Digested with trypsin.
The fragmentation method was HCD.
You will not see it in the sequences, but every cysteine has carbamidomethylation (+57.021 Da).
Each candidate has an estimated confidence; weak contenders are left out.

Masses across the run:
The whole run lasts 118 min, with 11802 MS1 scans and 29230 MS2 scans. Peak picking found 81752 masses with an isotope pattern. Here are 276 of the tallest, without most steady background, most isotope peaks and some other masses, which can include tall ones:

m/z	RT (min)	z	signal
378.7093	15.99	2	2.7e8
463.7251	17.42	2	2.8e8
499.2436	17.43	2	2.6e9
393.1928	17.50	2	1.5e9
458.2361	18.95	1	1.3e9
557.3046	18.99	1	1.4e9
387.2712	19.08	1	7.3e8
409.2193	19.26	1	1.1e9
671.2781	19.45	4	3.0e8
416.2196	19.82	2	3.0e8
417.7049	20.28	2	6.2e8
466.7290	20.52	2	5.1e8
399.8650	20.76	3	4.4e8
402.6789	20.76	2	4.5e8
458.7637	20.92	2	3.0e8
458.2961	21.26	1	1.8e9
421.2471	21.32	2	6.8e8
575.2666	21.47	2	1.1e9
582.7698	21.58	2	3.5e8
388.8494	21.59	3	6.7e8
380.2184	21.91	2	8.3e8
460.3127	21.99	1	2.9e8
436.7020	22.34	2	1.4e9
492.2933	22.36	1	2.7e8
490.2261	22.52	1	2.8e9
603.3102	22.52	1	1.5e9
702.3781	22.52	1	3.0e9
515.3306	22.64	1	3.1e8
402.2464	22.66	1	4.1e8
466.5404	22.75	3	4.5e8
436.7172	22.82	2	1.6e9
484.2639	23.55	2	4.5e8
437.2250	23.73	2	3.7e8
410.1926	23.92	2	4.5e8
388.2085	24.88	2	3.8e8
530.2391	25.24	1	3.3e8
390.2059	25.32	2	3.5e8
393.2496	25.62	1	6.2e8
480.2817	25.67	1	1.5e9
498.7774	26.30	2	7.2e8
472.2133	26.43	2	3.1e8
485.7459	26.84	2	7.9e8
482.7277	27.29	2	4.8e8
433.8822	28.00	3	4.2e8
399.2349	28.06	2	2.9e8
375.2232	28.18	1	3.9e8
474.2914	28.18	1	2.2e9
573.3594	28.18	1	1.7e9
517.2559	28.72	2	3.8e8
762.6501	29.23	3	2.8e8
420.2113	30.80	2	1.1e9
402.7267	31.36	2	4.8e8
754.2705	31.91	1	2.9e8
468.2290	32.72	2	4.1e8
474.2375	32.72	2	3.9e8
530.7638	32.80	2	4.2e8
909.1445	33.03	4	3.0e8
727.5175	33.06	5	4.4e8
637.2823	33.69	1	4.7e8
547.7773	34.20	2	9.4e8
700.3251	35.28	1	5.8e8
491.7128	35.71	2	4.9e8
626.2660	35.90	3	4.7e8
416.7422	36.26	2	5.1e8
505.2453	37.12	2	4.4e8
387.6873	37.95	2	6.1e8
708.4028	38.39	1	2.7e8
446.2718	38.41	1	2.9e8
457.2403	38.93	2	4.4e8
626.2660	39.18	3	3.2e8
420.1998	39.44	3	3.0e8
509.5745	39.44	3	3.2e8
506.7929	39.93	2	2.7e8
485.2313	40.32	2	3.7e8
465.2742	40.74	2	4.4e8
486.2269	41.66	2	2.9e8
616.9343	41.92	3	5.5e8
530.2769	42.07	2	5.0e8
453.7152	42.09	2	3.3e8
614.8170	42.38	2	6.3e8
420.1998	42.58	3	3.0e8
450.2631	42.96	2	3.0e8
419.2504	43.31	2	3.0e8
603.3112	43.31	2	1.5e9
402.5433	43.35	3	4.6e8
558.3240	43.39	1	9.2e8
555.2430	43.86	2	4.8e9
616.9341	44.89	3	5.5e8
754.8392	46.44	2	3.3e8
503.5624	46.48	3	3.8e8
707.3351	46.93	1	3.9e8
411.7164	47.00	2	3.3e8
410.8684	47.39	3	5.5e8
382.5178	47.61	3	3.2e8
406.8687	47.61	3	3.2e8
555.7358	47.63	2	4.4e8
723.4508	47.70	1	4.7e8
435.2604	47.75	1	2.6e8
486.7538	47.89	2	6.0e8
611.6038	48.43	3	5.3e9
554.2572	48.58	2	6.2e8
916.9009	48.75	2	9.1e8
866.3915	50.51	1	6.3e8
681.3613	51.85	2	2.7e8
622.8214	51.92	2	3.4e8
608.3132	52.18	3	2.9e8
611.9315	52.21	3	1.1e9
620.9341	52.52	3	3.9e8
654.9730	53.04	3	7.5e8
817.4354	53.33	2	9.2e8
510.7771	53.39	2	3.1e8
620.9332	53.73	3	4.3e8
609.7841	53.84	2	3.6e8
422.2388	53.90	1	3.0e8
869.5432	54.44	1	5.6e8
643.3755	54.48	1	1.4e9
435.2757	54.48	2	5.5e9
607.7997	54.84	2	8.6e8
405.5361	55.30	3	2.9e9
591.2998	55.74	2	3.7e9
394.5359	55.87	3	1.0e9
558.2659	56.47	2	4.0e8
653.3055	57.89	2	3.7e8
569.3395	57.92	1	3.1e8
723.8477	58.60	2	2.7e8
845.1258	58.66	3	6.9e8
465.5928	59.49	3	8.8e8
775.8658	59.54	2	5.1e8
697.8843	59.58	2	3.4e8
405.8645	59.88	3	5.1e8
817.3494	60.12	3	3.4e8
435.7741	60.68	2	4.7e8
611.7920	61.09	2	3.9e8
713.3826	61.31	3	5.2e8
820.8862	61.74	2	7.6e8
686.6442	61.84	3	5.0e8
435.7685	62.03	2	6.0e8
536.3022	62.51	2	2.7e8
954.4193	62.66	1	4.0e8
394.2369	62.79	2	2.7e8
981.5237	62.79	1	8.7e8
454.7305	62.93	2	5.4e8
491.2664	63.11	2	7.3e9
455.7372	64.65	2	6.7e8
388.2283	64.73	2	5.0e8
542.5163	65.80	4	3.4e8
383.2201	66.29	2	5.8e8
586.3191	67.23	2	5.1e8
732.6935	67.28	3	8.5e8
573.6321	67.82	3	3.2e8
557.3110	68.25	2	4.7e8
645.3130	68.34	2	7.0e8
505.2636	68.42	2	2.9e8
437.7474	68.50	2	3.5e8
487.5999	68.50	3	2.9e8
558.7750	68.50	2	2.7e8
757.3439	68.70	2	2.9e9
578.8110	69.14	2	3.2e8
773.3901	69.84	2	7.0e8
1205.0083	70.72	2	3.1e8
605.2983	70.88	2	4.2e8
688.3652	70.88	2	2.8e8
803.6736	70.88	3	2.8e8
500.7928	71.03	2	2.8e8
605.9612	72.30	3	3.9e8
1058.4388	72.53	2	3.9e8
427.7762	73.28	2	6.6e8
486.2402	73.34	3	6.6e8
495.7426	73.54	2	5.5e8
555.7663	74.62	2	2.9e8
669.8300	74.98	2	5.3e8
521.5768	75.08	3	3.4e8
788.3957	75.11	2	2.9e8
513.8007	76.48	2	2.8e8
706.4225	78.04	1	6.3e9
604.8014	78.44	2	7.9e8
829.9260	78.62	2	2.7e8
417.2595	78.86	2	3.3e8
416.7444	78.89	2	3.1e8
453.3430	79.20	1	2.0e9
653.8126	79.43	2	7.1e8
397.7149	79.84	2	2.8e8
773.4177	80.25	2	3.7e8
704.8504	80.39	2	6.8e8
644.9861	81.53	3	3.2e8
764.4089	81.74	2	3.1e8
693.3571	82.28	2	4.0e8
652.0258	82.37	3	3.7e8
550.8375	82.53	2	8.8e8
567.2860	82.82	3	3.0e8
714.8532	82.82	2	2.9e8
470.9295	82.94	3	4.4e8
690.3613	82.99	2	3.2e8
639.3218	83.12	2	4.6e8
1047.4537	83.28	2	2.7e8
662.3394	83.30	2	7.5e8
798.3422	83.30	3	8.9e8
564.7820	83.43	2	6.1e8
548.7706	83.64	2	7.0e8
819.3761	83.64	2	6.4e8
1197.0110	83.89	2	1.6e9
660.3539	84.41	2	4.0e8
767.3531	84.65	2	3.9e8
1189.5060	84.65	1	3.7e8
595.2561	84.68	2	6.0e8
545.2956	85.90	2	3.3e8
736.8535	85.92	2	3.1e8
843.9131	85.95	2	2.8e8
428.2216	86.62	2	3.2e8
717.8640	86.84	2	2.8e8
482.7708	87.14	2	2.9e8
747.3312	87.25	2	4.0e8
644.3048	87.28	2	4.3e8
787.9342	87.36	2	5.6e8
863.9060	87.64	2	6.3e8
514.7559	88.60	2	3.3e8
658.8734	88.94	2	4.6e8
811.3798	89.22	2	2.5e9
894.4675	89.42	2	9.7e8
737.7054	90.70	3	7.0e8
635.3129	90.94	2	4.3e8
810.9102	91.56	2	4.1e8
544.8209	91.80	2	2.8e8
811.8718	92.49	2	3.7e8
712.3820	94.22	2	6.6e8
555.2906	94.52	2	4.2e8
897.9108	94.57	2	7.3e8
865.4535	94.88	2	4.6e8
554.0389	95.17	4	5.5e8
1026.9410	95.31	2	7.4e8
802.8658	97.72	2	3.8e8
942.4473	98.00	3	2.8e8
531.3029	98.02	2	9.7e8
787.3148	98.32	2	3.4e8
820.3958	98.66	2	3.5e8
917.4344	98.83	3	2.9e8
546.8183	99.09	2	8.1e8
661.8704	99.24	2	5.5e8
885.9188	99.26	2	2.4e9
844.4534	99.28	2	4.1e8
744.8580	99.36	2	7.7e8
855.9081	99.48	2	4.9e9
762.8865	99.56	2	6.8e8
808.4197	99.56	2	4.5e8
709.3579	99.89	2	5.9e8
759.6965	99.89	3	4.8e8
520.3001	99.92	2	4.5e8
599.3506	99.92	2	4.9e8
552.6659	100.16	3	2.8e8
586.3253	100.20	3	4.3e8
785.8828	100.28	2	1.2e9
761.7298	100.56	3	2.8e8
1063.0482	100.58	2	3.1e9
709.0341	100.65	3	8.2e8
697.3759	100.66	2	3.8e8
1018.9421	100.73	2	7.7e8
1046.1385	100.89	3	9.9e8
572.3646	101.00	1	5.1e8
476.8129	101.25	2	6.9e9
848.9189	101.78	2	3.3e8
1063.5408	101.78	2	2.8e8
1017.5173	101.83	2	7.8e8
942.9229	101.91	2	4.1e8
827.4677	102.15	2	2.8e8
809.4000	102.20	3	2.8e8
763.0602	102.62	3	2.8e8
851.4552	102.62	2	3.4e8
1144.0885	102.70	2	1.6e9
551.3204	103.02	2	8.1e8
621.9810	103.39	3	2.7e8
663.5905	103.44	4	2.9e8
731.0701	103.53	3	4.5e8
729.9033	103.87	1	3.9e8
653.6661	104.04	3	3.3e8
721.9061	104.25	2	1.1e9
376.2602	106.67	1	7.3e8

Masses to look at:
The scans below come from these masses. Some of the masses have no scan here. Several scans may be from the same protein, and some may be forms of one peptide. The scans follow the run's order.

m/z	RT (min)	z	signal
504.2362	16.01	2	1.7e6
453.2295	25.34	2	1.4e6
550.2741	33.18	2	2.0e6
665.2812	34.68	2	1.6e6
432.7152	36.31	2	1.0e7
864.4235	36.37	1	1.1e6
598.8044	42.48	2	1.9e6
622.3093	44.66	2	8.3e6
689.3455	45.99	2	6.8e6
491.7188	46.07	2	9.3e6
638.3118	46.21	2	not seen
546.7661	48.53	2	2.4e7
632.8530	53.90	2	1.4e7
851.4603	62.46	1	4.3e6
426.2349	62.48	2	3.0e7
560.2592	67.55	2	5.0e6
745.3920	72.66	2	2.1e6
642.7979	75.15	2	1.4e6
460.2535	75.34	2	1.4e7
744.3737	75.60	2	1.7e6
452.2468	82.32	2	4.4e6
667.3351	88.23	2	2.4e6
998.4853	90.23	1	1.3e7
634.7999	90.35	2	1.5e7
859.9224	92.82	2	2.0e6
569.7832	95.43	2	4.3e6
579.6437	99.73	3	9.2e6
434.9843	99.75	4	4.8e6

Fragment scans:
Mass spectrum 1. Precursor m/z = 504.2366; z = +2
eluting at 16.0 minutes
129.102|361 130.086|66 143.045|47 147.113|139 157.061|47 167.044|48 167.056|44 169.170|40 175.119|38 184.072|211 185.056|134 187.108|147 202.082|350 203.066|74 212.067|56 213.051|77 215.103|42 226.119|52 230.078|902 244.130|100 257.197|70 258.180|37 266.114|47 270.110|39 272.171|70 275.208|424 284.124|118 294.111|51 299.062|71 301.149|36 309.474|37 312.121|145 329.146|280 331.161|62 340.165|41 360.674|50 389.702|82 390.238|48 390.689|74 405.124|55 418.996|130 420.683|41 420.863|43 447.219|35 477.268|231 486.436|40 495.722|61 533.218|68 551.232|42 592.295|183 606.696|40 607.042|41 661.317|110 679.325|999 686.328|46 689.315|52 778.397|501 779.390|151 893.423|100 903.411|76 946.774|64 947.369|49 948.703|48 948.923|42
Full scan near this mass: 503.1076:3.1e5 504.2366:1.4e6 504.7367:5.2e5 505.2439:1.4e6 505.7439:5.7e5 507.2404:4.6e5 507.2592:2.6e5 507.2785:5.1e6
Fragment ions:
129.102  y1-H2O
130.086  y1-NH3
147.113  y1
185.056  internal-SD-H2O
187.108  internal-VS
202.082  a2
203.066  internal-SD
212.067  b2-H2O
213.051  b2-NH3
215.103  internal-DV
230.078  b2
244.130  internal-DK
257.197  y2-H2O
258.180  y2-NH3
275.208  y2
301.149  a3
312.121  b3-NH3
329.146  b3
331.161  y6-H2O 2+
340.165  y6 2+
389.702  y7 2+
390.238  y3
405.124  internal-SDSD
447.219  y8 2+
477.268  y4
495.722  prec-NH3 2+
592.295  y5
661.317  y6-H2O
679.325  y6
778.397  y7
893.423  y8
Peptide matches:
1) NDVSDSDKK 0.99

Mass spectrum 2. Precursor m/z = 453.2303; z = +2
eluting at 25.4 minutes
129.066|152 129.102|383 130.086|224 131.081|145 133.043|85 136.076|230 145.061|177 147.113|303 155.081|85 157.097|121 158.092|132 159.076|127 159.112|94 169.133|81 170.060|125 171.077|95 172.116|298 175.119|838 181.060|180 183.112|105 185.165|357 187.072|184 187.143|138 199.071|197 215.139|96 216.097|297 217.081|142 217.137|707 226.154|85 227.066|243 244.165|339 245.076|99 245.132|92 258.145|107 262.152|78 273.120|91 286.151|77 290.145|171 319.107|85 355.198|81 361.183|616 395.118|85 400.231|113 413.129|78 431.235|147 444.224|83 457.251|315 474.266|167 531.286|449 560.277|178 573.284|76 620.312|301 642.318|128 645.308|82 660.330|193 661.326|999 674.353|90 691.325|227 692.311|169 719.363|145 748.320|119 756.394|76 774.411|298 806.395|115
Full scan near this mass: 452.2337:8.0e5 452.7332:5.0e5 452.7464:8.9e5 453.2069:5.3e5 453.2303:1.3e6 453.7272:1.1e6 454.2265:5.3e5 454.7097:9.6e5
Fragment ions:
158.092  y1-NH3
175.119  y1
217.137  a2
245.132  b2
286.151  y2-NH3
431.235  y3
444.224  prec-H2O 2+
560.277  y4
661.326  y5
756.394  y6-H2O
774.411  y6
Peptide matches:
1) MLTEQQR 0.90

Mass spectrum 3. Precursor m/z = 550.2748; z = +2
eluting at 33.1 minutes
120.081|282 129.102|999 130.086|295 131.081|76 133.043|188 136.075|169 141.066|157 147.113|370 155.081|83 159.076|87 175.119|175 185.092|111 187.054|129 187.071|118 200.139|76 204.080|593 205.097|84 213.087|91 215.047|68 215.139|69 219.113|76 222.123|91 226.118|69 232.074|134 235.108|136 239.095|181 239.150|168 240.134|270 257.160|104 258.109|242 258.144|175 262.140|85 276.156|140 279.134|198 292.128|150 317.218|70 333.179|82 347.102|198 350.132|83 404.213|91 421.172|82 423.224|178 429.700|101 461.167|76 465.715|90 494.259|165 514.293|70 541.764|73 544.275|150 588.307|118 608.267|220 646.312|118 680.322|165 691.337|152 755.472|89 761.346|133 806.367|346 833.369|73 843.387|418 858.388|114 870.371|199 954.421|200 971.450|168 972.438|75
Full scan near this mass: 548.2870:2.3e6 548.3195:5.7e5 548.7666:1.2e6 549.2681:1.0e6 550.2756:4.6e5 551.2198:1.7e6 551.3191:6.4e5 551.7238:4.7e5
Fragment ions: no assignments
Peptide matches: unknown

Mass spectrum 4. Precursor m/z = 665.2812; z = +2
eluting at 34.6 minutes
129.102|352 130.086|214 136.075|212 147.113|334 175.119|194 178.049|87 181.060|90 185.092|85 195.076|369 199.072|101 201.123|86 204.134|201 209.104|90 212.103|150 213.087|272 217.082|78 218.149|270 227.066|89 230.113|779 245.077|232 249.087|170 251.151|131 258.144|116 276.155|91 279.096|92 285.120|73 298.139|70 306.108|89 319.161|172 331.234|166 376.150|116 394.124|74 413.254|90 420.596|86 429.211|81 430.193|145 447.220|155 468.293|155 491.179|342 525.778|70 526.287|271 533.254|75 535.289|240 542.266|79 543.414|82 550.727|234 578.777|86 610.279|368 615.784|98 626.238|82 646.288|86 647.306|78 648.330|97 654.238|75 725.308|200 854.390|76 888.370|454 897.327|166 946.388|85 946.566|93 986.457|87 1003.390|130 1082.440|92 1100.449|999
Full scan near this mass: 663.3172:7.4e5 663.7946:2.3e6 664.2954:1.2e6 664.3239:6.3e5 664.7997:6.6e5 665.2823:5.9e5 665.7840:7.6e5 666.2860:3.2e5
Fragment ions:
129.102  y1-H2O
130.086  y1-NH3
136.075  Y immonium
147.113  y1
204.134  y2
212.103  b2-H2O
213.087  b2-NH3
230.113  b2
279.096  internal-DY
319.161  y3
376.150  internal-PDY
394.124  internal-DYD
429.211  y4-H2O
430.193  y4-NH3
447.220  y4
491.179  internal-PDYD
550.727  y9 2+
610.279  y5
654.238  internal-PDYDY
725.308  y6
888.370  y7
1003.390  y8
1082.440  y9-H2O
1100.449  y9
Peptide matches:
1) TQPDYDYQN(deam)GK 0.99

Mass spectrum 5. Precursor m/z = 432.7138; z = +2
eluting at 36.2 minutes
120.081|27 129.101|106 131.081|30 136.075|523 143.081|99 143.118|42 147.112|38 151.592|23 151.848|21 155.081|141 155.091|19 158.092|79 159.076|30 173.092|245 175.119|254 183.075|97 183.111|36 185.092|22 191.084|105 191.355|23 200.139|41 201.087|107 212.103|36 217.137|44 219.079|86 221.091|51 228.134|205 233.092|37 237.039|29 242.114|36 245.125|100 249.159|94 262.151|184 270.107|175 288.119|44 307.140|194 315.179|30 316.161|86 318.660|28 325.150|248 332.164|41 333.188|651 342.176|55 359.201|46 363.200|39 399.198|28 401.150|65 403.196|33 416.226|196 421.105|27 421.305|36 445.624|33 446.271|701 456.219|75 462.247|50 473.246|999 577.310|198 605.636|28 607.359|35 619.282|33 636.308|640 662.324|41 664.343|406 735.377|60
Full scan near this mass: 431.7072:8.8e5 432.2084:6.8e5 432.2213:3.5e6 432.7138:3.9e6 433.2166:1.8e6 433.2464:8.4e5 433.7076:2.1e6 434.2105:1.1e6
Fragment ions:
131.081  internal-AS-CO
158.092  y1-NH3
159.076  internal-AS
173.092  a2
175.119  y1
183.075  b2-H2O
191.084  internal-SM-CO
201.087  b2
219.079  internal-SM
245.125  y2-NH3
262.151  y2
270.107  b3-H2O
288.119  b3
315.179  y3-H2O
316.161  y3-NH3
332.164  internal-SML
333.188  y3
401.150  b4-H2O
446.271  y4
577.310  y5
664.343  y6
735.377  y7
Peptide matches:
1) EASMLASR 0.99

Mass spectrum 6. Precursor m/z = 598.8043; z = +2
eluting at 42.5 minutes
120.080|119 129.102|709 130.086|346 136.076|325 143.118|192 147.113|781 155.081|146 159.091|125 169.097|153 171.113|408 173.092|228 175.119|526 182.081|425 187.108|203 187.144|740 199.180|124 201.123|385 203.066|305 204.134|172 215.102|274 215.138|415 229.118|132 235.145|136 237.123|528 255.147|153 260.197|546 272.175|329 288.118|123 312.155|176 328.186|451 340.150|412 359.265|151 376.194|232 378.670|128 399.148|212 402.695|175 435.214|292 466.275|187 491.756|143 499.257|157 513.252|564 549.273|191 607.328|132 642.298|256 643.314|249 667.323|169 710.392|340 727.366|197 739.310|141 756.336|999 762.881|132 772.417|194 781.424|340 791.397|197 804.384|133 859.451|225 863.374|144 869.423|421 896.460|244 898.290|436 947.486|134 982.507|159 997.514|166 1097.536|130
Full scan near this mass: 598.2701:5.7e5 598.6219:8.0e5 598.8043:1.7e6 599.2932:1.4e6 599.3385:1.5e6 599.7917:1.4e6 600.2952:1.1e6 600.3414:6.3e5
Fragment ions:
175.119  y1
187.108  a2
215.102  b2
328.186  b3
376.194  y3
378.670  y6 2+
402.695  b7-NH3 2+
435.214  y7 2+
491.756  y8 2+
513.252  y4
549.273  y9 2+
642.298  y5
667.323  b6-NH3
739.310  y6-NH3
756.336  y6
804.384  b7-NH3
869.423  y7
982.507  y8
1097.536  y9
Peptide matches:
1) VDLLNQ(deam)HSNR 0.98

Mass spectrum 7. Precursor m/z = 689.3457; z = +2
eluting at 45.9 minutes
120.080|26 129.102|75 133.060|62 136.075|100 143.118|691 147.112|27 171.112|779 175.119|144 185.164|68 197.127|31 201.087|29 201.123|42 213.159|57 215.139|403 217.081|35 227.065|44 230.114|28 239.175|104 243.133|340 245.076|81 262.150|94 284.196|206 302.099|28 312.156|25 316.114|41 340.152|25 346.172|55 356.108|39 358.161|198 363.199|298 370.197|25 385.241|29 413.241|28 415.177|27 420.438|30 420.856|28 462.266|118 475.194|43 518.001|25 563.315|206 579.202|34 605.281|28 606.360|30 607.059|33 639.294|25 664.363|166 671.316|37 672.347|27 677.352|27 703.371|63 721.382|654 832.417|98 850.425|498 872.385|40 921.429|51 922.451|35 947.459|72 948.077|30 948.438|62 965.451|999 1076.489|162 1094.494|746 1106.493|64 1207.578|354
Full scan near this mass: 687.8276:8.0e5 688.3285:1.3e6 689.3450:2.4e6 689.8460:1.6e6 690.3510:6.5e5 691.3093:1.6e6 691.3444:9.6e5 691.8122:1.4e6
Fragment ions:
143.118  a2
171.112  b2
175.119  y1
185.164  internal-VL-CO
201.123  internal-TV
213.159  internal-VL
215.139  internal-LE-CO
217.081  internal-ED-CO
227.065  internal-ED-H2O
243.133  internal-LE
245.076  internal-ED
262.150  y2
284.196  b3
302.099  internal-DEG
340.152  internal-LED-H2O
346.172  y3-NH3
358.161  internal-LED
363.199  y3
385.241  a4
413.241  b4
462.266  y4
563.315  y5
639.294  b6-H2O
664.363  y6
703.371  y7-H2O
721.382  y7
832.417  y8-H2O
850.425  y8
965.451  y9
1076.489  y10-H2O
1094.494  y10
1207.578  y11
Peptide matches:
1) AVLEDEGTTVTSR 0.99

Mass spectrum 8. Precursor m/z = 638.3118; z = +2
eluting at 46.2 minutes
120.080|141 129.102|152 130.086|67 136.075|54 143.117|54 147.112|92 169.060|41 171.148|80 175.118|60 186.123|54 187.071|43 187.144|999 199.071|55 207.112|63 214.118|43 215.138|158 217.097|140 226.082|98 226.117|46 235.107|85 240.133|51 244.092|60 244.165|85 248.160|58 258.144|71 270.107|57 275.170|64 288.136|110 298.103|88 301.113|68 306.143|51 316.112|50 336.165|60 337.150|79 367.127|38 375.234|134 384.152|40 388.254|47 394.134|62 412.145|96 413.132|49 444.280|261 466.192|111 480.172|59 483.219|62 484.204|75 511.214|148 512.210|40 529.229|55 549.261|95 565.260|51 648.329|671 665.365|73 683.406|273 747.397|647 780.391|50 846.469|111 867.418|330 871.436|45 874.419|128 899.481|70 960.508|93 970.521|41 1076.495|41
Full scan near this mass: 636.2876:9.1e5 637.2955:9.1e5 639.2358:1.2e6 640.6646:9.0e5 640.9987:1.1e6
Fragment ions:
169.060  b2-H2O
187.071  b2
298.103  b3-H2O
301.113  internal-GEN
316.112  b3
375.234  y3
412.145  b4-H2O
413.132  b4-NH3
511.214  b5-H2O
529.229  b5
648.329  y6
747.397  y7
846.469  y8
960.508  y9
Peptide matches:
1) EGENVVGSETRV 0.99

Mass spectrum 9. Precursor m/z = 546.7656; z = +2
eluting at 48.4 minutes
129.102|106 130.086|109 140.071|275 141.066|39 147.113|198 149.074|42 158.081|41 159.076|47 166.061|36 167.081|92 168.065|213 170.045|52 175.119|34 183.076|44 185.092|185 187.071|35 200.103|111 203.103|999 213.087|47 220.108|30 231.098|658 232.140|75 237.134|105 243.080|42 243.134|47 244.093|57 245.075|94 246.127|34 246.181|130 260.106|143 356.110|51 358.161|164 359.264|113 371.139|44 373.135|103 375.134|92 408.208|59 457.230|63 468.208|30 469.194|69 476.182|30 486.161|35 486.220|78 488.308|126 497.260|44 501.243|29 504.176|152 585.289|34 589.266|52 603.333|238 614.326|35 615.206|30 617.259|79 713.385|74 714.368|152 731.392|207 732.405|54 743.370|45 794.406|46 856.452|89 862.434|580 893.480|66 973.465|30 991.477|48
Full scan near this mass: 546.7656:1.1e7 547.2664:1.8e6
Fragment ions:
129.102  y1-H2O
130.086  y1-NH3
147.113  y1
203.103  a2
213.087  b2-H2O
231.098  b2
243.134  internal-EL
244.093  internal-QD
245.075  internal-DE
246.181  y2
260.106  internal-MQ
358.161  internal-DEL
359.264  y3
373.135  internal-QDE
375.134  internal-MQD
457.230  internal-DELV
486.220  internal-QDEL
488.308  y4
504.176  internal-EMQD
603.333  y5
713.385  y6-H2O
714.368  y6-NH3
731.392  y6
862.434  y7
973.465  y8-H2O
991.477  y8
Peptide matches:
1) TEMQDELVK 0.99
Likely co-fragmented peptide: VHIEIGPDGR (2+), giving y1 175.119, y2 232.140, b2 237.134, y5 501.243, y6 614.326, y7 743.370, y8 856.452

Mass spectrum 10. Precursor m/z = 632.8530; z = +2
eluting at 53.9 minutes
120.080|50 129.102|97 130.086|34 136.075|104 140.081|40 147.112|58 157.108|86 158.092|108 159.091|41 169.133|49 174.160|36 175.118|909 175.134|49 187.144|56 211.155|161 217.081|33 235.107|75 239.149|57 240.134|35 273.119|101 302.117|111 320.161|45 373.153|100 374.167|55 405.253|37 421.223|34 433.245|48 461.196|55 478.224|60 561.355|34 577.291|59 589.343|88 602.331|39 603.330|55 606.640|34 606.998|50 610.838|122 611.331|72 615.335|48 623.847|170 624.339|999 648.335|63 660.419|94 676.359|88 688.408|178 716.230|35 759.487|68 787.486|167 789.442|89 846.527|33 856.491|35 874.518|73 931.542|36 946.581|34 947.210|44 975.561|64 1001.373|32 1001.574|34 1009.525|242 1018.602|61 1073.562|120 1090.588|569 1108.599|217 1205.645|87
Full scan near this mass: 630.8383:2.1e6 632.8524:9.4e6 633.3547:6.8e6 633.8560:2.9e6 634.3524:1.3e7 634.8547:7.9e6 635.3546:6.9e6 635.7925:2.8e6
Fragment ions:
136.075  Y immonium
157.108  y1-H2O
158.092  y1-NH3
175.118  y1
217.081  internal-TD
239.149  b2-NH3
273.119  y2-NH3
320.161  internal-VGY
374.167  y3-NH3
433.245  internal-VGYL
461.196  y4-NH3
478.224  y4
577.291  y5
589.343  b5
623.847  prec-H2O 2+
624.339  prec-NH3 2+
660.419  a6
676.359  y6
688.408  b6
759.487  a7
787.486  b7
789.442  y7
856.491  b8-H2O
874.518  b8
975.561  b9
1009.525  y9
1073.562  b10-NH3
1090.588  b10
1108.599  y10
Peptide matches:
1) RVGYLVVSTDR 0.99

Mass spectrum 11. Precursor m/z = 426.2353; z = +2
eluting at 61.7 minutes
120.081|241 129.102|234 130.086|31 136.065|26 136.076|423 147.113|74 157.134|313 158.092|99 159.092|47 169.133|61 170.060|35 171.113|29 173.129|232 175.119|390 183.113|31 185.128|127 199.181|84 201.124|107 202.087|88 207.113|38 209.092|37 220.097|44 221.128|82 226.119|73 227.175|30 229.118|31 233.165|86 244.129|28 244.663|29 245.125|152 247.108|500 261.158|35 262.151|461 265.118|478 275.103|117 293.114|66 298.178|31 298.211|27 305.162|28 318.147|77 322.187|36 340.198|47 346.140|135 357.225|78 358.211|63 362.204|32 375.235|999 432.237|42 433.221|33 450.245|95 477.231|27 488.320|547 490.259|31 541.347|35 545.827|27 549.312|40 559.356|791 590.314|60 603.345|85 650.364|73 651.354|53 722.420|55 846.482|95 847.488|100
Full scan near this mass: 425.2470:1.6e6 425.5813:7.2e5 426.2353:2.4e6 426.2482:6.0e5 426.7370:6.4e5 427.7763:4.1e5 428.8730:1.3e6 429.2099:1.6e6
Fragment ions:
136.076  Y immonium
157.134  internal-AL-CO
158.092  y1-NH3
173.129  internal-LS-CO
175.119  y1
183.113  internal-LS-H2O
185.128  internal-AL
199.181  internal-LL-CO
201.124  internal-LS
227.175  internal-LL
244.663  y4 2+
245.125  y2-NH3
262.151  y2
265.118  a2
275.103  b2-H2O
293.114  b2
298.211  internal-ALL
346.140  b3-H2O
357.225  y3-H2O
358.211  y3-NH3
375.235  y3
477.231  b4
488.320  y4
541.347  y5-H2O
559.356  y5
590.314  b5
722.420  y6
Peptide matches:
1) EYALLSR 0.99

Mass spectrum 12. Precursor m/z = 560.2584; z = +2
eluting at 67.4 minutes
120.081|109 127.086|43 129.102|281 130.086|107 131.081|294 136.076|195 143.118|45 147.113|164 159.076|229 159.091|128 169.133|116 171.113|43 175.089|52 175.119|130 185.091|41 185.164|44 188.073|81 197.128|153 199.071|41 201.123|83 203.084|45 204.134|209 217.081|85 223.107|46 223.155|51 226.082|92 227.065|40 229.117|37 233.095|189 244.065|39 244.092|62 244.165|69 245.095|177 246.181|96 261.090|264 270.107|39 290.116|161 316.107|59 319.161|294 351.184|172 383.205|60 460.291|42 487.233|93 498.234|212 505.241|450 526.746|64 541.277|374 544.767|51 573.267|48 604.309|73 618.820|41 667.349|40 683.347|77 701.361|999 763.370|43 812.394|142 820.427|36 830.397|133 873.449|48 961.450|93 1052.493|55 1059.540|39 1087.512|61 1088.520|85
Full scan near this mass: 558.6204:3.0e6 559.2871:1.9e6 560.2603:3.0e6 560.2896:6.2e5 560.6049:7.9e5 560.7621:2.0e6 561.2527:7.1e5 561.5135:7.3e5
Fragment ions:
129.102  y1-H2O
130.086  y1-NH3
131.081  a2
147.113  y1
159.076  b2
159.091  W immonium
169.133  internal-PV-CO
175.089  internal-AM-CO
197.128  internal-PV
203.084  internal-AM
204.134  y2
233.095  internal-ME-CO
261.090  internal-ME
290.116  b3
319.161  y3
351.184  y6 2+
383.205  internal-PVW
487.233  y4-H2O
498.234  internal-PVWN(deam)
505.241  y4
604.309  y5
701.361  y6
812.394  y7-H2O
830.397  y7
961.450  y8
Peptide matches:
1) SAMEPVWN(deam)GK 0.99

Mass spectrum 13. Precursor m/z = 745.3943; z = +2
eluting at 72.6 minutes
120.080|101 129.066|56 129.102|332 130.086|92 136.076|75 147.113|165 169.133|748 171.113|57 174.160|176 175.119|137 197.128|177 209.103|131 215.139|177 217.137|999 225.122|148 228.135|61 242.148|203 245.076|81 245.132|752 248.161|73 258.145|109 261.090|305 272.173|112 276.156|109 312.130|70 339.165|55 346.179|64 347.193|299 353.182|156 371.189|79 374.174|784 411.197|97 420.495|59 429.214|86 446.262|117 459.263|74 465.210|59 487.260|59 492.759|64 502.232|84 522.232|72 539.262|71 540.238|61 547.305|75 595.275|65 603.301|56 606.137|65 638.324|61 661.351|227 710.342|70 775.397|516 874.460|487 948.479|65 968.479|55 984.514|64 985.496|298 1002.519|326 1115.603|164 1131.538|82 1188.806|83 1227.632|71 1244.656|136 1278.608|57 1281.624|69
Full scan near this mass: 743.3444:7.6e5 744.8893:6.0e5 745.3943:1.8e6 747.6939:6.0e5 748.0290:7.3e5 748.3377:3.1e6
Fragment ions:
129.102  y1-H2O
130.086  y1-NH3
147.113  y1
217.137  a2
242.148  internal-IQ
245.132  b2
258.145  y2-H2O
261.090  internal-ME
276.156  y2
346.179  a3
353.182  internal-EIQ-H2O
371.189  internal-EIQ
374.174  b3
459.263  a4
487.260  b4
492.759  y8-H2O 2+
502.232  internal-MEIQ
874.460  y7
984.514  y8-H2O
985.496  y8-NH3
1002.519  y8
1115.603  y9
1227.632  y10-NH3
1244.656  y10
Peptide matches:
1) LMEIQEKARNEK as its M+1 isotope 0.99

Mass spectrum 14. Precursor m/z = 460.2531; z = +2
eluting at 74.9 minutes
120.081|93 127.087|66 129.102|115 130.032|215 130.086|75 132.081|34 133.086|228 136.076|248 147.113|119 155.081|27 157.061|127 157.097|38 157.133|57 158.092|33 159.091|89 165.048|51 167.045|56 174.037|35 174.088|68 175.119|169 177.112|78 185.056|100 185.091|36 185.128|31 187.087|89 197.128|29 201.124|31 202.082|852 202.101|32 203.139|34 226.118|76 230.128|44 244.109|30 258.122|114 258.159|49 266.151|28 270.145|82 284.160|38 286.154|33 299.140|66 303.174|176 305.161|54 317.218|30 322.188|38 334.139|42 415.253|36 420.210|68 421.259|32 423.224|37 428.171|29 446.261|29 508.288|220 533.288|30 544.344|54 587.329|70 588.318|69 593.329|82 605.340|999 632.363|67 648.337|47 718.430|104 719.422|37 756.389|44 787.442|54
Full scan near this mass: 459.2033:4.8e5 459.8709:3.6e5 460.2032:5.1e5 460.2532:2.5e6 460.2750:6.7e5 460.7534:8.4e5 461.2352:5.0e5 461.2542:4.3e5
Fragment ions:
120.081  F immonium
157.097  internal-PS-CO
158.092  y1-NH3
174.088  a2
175.119  y1
185.056  b2-NH3
185.091  internal-PS
202.082  b2
266.151  internal-PSV-H2O
284.160  internal-PSV
303.174  y5 2+
305.161  y2-NH3
322.188  y2
421.259  y3
508.288  y4
587.329  y5-H2O
588.318  y5-NH3
605.340  y5
718.430  y6
Peptide matches:
1) SNLPSVFR 0.99

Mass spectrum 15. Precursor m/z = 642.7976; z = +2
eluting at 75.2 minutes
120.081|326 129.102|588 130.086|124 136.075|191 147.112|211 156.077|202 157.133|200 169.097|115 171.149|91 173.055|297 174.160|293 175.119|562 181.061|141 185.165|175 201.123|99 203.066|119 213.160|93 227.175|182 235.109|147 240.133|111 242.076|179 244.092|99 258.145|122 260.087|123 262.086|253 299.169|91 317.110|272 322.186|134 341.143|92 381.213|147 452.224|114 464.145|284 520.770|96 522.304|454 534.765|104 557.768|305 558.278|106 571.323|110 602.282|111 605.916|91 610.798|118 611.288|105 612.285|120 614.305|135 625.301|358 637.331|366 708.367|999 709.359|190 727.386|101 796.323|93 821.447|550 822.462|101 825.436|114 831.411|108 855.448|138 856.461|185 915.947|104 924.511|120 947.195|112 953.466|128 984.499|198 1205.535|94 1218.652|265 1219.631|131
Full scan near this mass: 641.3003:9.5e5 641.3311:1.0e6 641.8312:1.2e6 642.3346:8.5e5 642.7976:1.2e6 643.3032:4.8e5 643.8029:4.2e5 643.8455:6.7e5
Fragment ions:
120.081  F immonium
175.119  y1
203.066  b2
317.110  b3
322.186  y2
464.145  b4
522.304  y4
610.798  prec-CH4SO 2+
637.331  y5
708.367  y6
821.447  y7
Peptide matches:
1) SDNM(ox)IADTVFR 0.99

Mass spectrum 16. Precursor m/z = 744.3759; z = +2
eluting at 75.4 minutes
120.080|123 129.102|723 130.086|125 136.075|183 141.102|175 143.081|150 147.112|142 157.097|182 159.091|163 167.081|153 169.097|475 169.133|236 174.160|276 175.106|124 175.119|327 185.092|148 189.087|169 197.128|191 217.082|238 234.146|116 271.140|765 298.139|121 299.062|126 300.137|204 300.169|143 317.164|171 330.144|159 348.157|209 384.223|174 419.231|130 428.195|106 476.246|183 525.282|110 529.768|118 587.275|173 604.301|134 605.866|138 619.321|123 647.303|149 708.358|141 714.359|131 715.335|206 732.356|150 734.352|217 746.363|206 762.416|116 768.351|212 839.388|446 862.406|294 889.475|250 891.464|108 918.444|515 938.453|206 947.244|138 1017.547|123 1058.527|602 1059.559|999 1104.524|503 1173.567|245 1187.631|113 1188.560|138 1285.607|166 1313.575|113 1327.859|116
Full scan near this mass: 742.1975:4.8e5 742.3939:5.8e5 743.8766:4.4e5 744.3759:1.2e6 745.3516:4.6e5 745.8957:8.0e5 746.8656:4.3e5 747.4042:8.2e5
Fragment ions:
129.102  y1-H2O
130.086  y1-NH3
143.081  b2
147.112  y1
159.091  W immonium
234.146  y2
271.140  b3
384.223  b4
476.246  y4
587.275  y5-NH3
604.301  y5
714.359  y6-H2O
715.335  y6-NH3
732.356  y6
918.444  y7
1104.524  y8
Peptide matches:
1) AAQIWWQQNQSK 0.99

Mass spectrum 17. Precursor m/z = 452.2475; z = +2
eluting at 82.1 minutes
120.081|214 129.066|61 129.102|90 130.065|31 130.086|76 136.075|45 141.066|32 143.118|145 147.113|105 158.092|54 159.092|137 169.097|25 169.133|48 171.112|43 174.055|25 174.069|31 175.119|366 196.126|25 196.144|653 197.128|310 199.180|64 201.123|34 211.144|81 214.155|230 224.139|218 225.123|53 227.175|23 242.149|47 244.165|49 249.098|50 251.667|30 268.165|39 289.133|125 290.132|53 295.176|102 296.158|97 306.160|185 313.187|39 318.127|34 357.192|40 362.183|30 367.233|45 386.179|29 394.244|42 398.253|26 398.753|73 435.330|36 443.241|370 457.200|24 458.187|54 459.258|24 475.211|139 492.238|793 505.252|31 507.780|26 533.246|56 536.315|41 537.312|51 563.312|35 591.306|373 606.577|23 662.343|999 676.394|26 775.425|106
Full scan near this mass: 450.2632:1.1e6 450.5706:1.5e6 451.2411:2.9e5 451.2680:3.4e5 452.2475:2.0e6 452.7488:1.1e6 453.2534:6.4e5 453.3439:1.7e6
Fragment ions:
143.118  internal-AV-CO
158.092  y1-NH3
159.092  W immonium
171.112  internal-AV
175.119  y1
214.155  a2
224.139  b2-H2O
225.123  b2-NH3
242.149  b2
289.133  y2-NH3
290.132  internal-WM-CO
295.176  b3-H2O
296.158  y4 2+
306.160  y2
313.187  b3
318.127  internal-WM
357.192  internal-AVW
394.244  b4-H2O
443.241  prec-H2O 2+
475.211  y3-NH3
492.238  y3
591.306  y4
662.343  y5
775.425  y6
Peptide matches:
1) QLAVWMR 0.99

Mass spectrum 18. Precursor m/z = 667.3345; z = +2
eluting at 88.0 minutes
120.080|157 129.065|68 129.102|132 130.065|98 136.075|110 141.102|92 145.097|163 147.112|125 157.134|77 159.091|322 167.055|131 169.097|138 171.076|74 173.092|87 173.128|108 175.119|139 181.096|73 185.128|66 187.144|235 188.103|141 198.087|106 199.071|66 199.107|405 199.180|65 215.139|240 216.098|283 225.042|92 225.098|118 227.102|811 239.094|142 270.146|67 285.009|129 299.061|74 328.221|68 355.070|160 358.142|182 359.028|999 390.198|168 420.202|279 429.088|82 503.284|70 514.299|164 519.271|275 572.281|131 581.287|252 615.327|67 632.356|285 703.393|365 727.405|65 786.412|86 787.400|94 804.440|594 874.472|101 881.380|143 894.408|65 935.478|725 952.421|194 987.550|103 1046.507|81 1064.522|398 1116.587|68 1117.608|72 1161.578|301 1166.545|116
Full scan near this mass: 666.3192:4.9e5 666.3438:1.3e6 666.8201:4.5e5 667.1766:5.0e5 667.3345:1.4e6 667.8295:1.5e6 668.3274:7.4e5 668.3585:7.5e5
Fragment ions:
145.097  a2
173.092  b2
175.119  y1
270.146  b3
358.142  internal-PEM
420.202  y4
519.271  y5
572.281  y11-H2O 2+
581.287  y11 2+
615.327  y6-NH3
632.356  y6
703.393  y7
804.440  y8
935.478  y9
1046.507  y10-H2O
1064.522  y10
1161.578  y11
Peptide matches:
1) TAPEMTALVGGMR 0.99

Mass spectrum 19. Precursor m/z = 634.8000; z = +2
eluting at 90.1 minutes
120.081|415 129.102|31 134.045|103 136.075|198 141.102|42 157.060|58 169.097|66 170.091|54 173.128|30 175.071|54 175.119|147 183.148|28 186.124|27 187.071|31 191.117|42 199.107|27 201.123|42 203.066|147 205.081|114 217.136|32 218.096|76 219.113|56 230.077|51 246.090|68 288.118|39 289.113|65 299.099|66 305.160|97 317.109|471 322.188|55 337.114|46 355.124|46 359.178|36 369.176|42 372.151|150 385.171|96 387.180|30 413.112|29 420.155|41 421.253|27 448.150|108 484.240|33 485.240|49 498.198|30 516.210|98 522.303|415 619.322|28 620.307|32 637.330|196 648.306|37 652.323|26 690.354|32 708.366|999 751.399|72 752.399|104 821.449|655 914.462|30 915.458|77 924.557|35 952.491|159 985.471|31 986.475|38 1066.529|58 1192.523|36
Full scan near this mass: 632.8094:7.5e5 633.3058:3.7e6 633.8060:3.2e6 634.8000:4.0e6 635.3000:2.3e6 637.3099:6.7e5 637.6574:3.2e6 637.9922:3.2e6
Compared with scan 15, this peptide measures about 16.00 Da lighter. The peaks in common include that scan's b2, b3, y1, y2, y4, y5, y6 and y7. Moved by the same mass: scan 15's b4 to 448.150.
Fragment ions:
120.081  F immonium
173.128  internal-TV-CO
175.071  a2
175.119  y1
187.071  internal-AD
201.123  internal-TV
203.066  b2
218.096  internal-NM-CO
230.077  internal-DN
246.090  internal-NM
288.118  internal-ADT
289.113  a3
299.099  b3-H2O
305.160  y2-NH3
317.109  b3
322.188  y2
420.155  a4
421.253  y3
448.150  b4
522.303  y4
619.322  y5-H2O
620.307  y5-NH3
637.330  y5
690.354  y6-H2O
708.366  y6
821.449  y7
952.491  y8
1066.529  y9
Peptide matches:
1) SDNMIADTVFR 0.99

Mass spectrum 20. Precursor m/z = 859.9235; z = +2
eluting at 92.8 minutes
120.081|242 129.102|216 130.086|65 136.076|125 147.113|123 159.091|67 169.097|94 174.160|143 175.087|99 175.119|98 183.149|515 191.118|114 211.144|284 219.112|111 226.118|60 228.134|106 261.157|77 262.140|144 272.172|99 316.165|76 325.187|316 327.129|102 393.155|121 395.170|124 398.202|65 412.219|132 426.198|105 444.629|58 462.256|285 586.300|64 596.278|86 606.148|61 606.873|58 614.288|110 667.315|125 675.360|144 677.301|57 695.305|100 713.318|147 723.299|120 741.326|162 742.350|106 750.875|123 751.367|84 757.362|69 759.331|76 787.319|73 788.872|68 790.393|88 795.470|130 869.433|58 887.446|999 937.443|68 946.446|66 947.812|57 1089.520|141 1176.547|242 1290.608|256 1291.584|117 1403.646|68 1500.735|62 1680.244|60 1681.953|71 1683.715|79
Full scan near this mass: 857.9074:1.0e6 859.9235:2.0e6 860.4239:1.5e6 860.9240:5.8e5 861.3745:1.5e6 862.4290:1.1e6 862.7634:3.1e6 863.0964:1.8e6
Fragment ions:
120.081  F immonium
129.102  y1-H2O
130.086  y1-NH3
147.113  y1
159.091  W immonium
169.097  internal-AP
183.149  internal-PL-CO
191.118  a2
211.144  internal-PL
219.112  b2
228.134  internal-LN
262.140  y2
316.165  b3
325.187  internal-PLN
327.129  internal-PDN
412.219  internal-PLNS
426.198  internal-PDNV
462.256  y4
614.288  internal-PLNSW(ox)
675.360  y6
742.350  y13-NH3 2+
750.875  y13 2+
790.393  y7
869.433  y8-H2O
887.446  y8
1089.520  y9
1176.547  y10
1500.735  y13
Peptide matches:
1) FAPLNSW(ox)PDNVSLDK 0.90

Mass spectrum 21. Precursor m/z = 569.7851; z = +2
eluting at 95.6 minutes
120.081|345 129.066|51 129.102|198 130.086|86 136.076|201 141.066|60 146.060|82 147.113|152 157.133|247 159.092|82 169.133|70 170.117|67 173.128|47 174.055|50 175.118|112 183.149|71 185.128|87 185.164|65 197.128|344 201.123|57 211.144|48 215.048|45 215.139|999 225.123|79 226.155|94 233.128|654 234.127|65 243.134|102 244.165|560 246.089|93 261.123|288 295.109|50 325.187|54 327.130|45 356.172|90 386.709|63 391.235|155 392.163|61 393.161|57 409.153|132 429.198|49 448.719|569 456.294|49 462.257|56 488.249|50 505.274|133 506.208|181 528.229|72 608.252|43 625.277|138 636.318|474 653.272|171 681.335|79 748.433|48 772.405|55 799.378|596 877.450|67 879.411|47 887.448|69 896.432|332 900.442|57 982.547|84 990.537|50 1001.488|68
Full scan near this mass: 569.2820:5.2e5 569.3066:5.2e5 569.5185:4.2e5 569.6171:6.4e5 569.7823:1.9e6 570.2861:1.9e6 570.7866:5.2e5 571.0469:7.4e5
Fragment ions:
120.081  F immonium
129.102  y1-H2O
130.086  y1-NH3
136.076  Y immonium
147.113  y1
183.149  internal-LP-CO
211.144  internal-LP
215.139  a2
225.123  b2-H2O
226.155  y2-H2O
233.128  internal-PY-CO
243.134  b2
244.165  y2
246.089  internal-MN
261.123  internal-PY
295.109  internal-YM
391.235  y3
392.163  internal-PYM
393.161  internal-MNF
409.153  internal-YMN
448.719  y7 2+
488.249  y4-NH3
505.274  y4
506.208  internal-PYMN
636.318  y5
653.272  internal-PYMNF
799.378  y6
879.411  y7-NH3
896.432  y7
Peptide matches:
1) ELPYMNFPK 0.99

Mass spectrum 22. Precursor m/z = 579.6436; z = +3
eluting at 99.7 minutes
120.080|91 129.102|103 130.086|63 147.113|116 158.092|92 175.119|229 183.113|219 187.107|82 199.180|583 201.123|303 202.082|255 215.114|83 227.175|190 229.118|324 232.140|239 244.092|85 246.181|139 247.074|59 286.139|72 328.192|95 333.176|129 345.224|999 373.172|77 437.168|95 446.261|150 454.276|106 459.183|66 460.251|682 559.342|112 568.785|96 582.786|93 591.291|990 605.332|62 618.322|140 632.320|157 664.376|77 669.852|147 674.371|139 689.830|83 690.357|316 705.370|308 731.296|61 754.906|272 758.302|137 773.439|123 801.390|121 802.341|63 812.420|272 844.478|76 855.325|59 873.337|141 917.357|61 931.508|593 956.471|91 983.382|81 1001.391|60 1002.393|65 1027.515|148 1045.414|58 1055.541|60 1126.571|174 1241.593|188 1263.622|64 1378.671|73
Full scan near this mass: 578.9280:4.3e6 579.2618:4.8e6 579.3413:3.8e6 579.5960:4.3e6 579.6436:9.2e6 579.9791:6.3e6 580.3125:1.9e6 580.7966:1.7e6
Fragment ions:
129.102  y1-H2O
130.086  y1-NH3
147.113  y1
201.123  a2
229.118  b2
246.181  y2
286.139  internal-DVA
454.276  y4
605.332  y10 2+
664.376  y6-H2O
669.852  y11 2+
705.370  y12 2+
754.906  y13 2+
812.420  y14 2+
1055.541  b9
Peptide matches:
1) IDVAEELD(me)RLDAHVK 0.40
2) IDVAEE(me)LDRLDAHVK 0.20
3) IDVAEELDRLD(me)AHVK 0.15
4) IDVAEELDR(me)LDAHVK 0.10

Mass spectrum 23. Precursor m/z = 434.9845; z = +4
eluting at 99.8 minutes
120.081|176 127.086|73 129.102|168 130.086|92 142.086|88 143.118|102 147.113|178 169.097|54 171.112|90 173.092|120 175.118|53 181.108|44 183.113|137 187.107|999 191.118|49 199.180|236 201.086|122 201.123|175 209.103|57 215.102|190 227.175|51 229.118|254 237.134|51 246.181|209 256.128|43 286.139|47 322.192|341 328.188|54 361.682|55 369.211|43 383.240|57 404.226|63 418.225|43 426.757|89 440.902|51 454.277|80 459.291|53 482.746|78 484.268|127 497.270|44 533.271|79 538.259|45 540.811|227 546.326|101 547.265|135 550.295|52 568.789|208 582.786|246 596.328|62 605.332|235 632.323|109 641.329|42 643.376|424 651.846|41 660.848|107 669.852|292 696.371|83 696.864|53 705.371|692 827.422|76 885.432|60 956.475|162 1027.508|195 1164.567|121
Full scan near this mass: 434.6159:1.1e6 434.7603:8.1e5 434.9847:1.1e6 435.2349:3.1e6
Fragment ions:
129.102  y1-H2O
130.086  y1-NH3
147.113  y1
201.123  a2
229.118  b2
246.181  y2
286.139  internal-DVA
328.188  b3
383.240  y3
426.757  y7 2+
454.277  y4
484.268  y8 2+
540.811  y9 2+
596.328  y10-H2O 2+
605.332  y10 2+
660.848  y11-H2O 2+
669.852  y11 2+
696.371  y12-H2O 2+
696.864  y12-NH3 2+
705.371  y12 2+
Peptide matches:
1) IDVAEELDRLD(me)AHVK 0.65
2) IDVAEELDR(me)LDAHVK 0.20
3) IDVAEELD(me)RLDAHVK 0.05

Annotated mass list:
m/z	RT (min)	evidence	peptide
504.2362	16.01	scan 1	NDVSDSDKK
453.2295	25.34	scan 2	MLTEQQR
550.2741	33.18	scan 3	unknown
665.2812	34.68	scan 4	TQPDYDYQN(deam)GK
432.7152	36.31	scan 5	EASMLASR
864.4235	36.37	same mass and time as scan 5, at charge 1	EASMLASR
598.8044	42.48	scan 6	VDLLNQ(deam)HSNR
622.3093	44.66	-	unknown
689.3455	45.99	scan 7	AVLEDEGTTVTSR
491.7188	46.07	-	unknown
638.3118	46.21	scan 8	EGENVVGSETRV
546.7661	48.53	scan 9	TEMQDELVK
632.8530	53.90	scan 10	RVGYLVVSTDR
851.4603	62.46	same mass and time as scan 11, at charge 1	EYALLSR
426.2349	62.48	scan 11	EYALLSR
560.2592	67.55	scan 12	SAMEPVWN(deam)GK
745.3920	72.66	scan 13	LMEIQEKARNEK as its M+1 isotope
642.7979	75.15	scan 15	SDNM(ox)IADTVFR
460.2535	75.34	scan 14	SNLPSVFR
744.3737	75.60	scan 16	AAQIWWQQNQSK
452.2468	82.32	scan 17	QLAVWMR
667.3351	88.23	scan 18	TAPEMTALVGGMR
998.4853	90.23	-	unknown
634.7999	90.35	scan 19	SDNMIADTVFR
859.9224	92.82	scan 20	FAPLNSW(ox)PDNVSLDK
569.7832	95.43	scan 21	ELPYMNFPK
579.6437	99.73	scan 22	IDVAEELD(me)RLDAHVK (site uncertain)
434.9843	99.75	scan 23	IDVAEELDRLD(me)AHVK (site uncertain)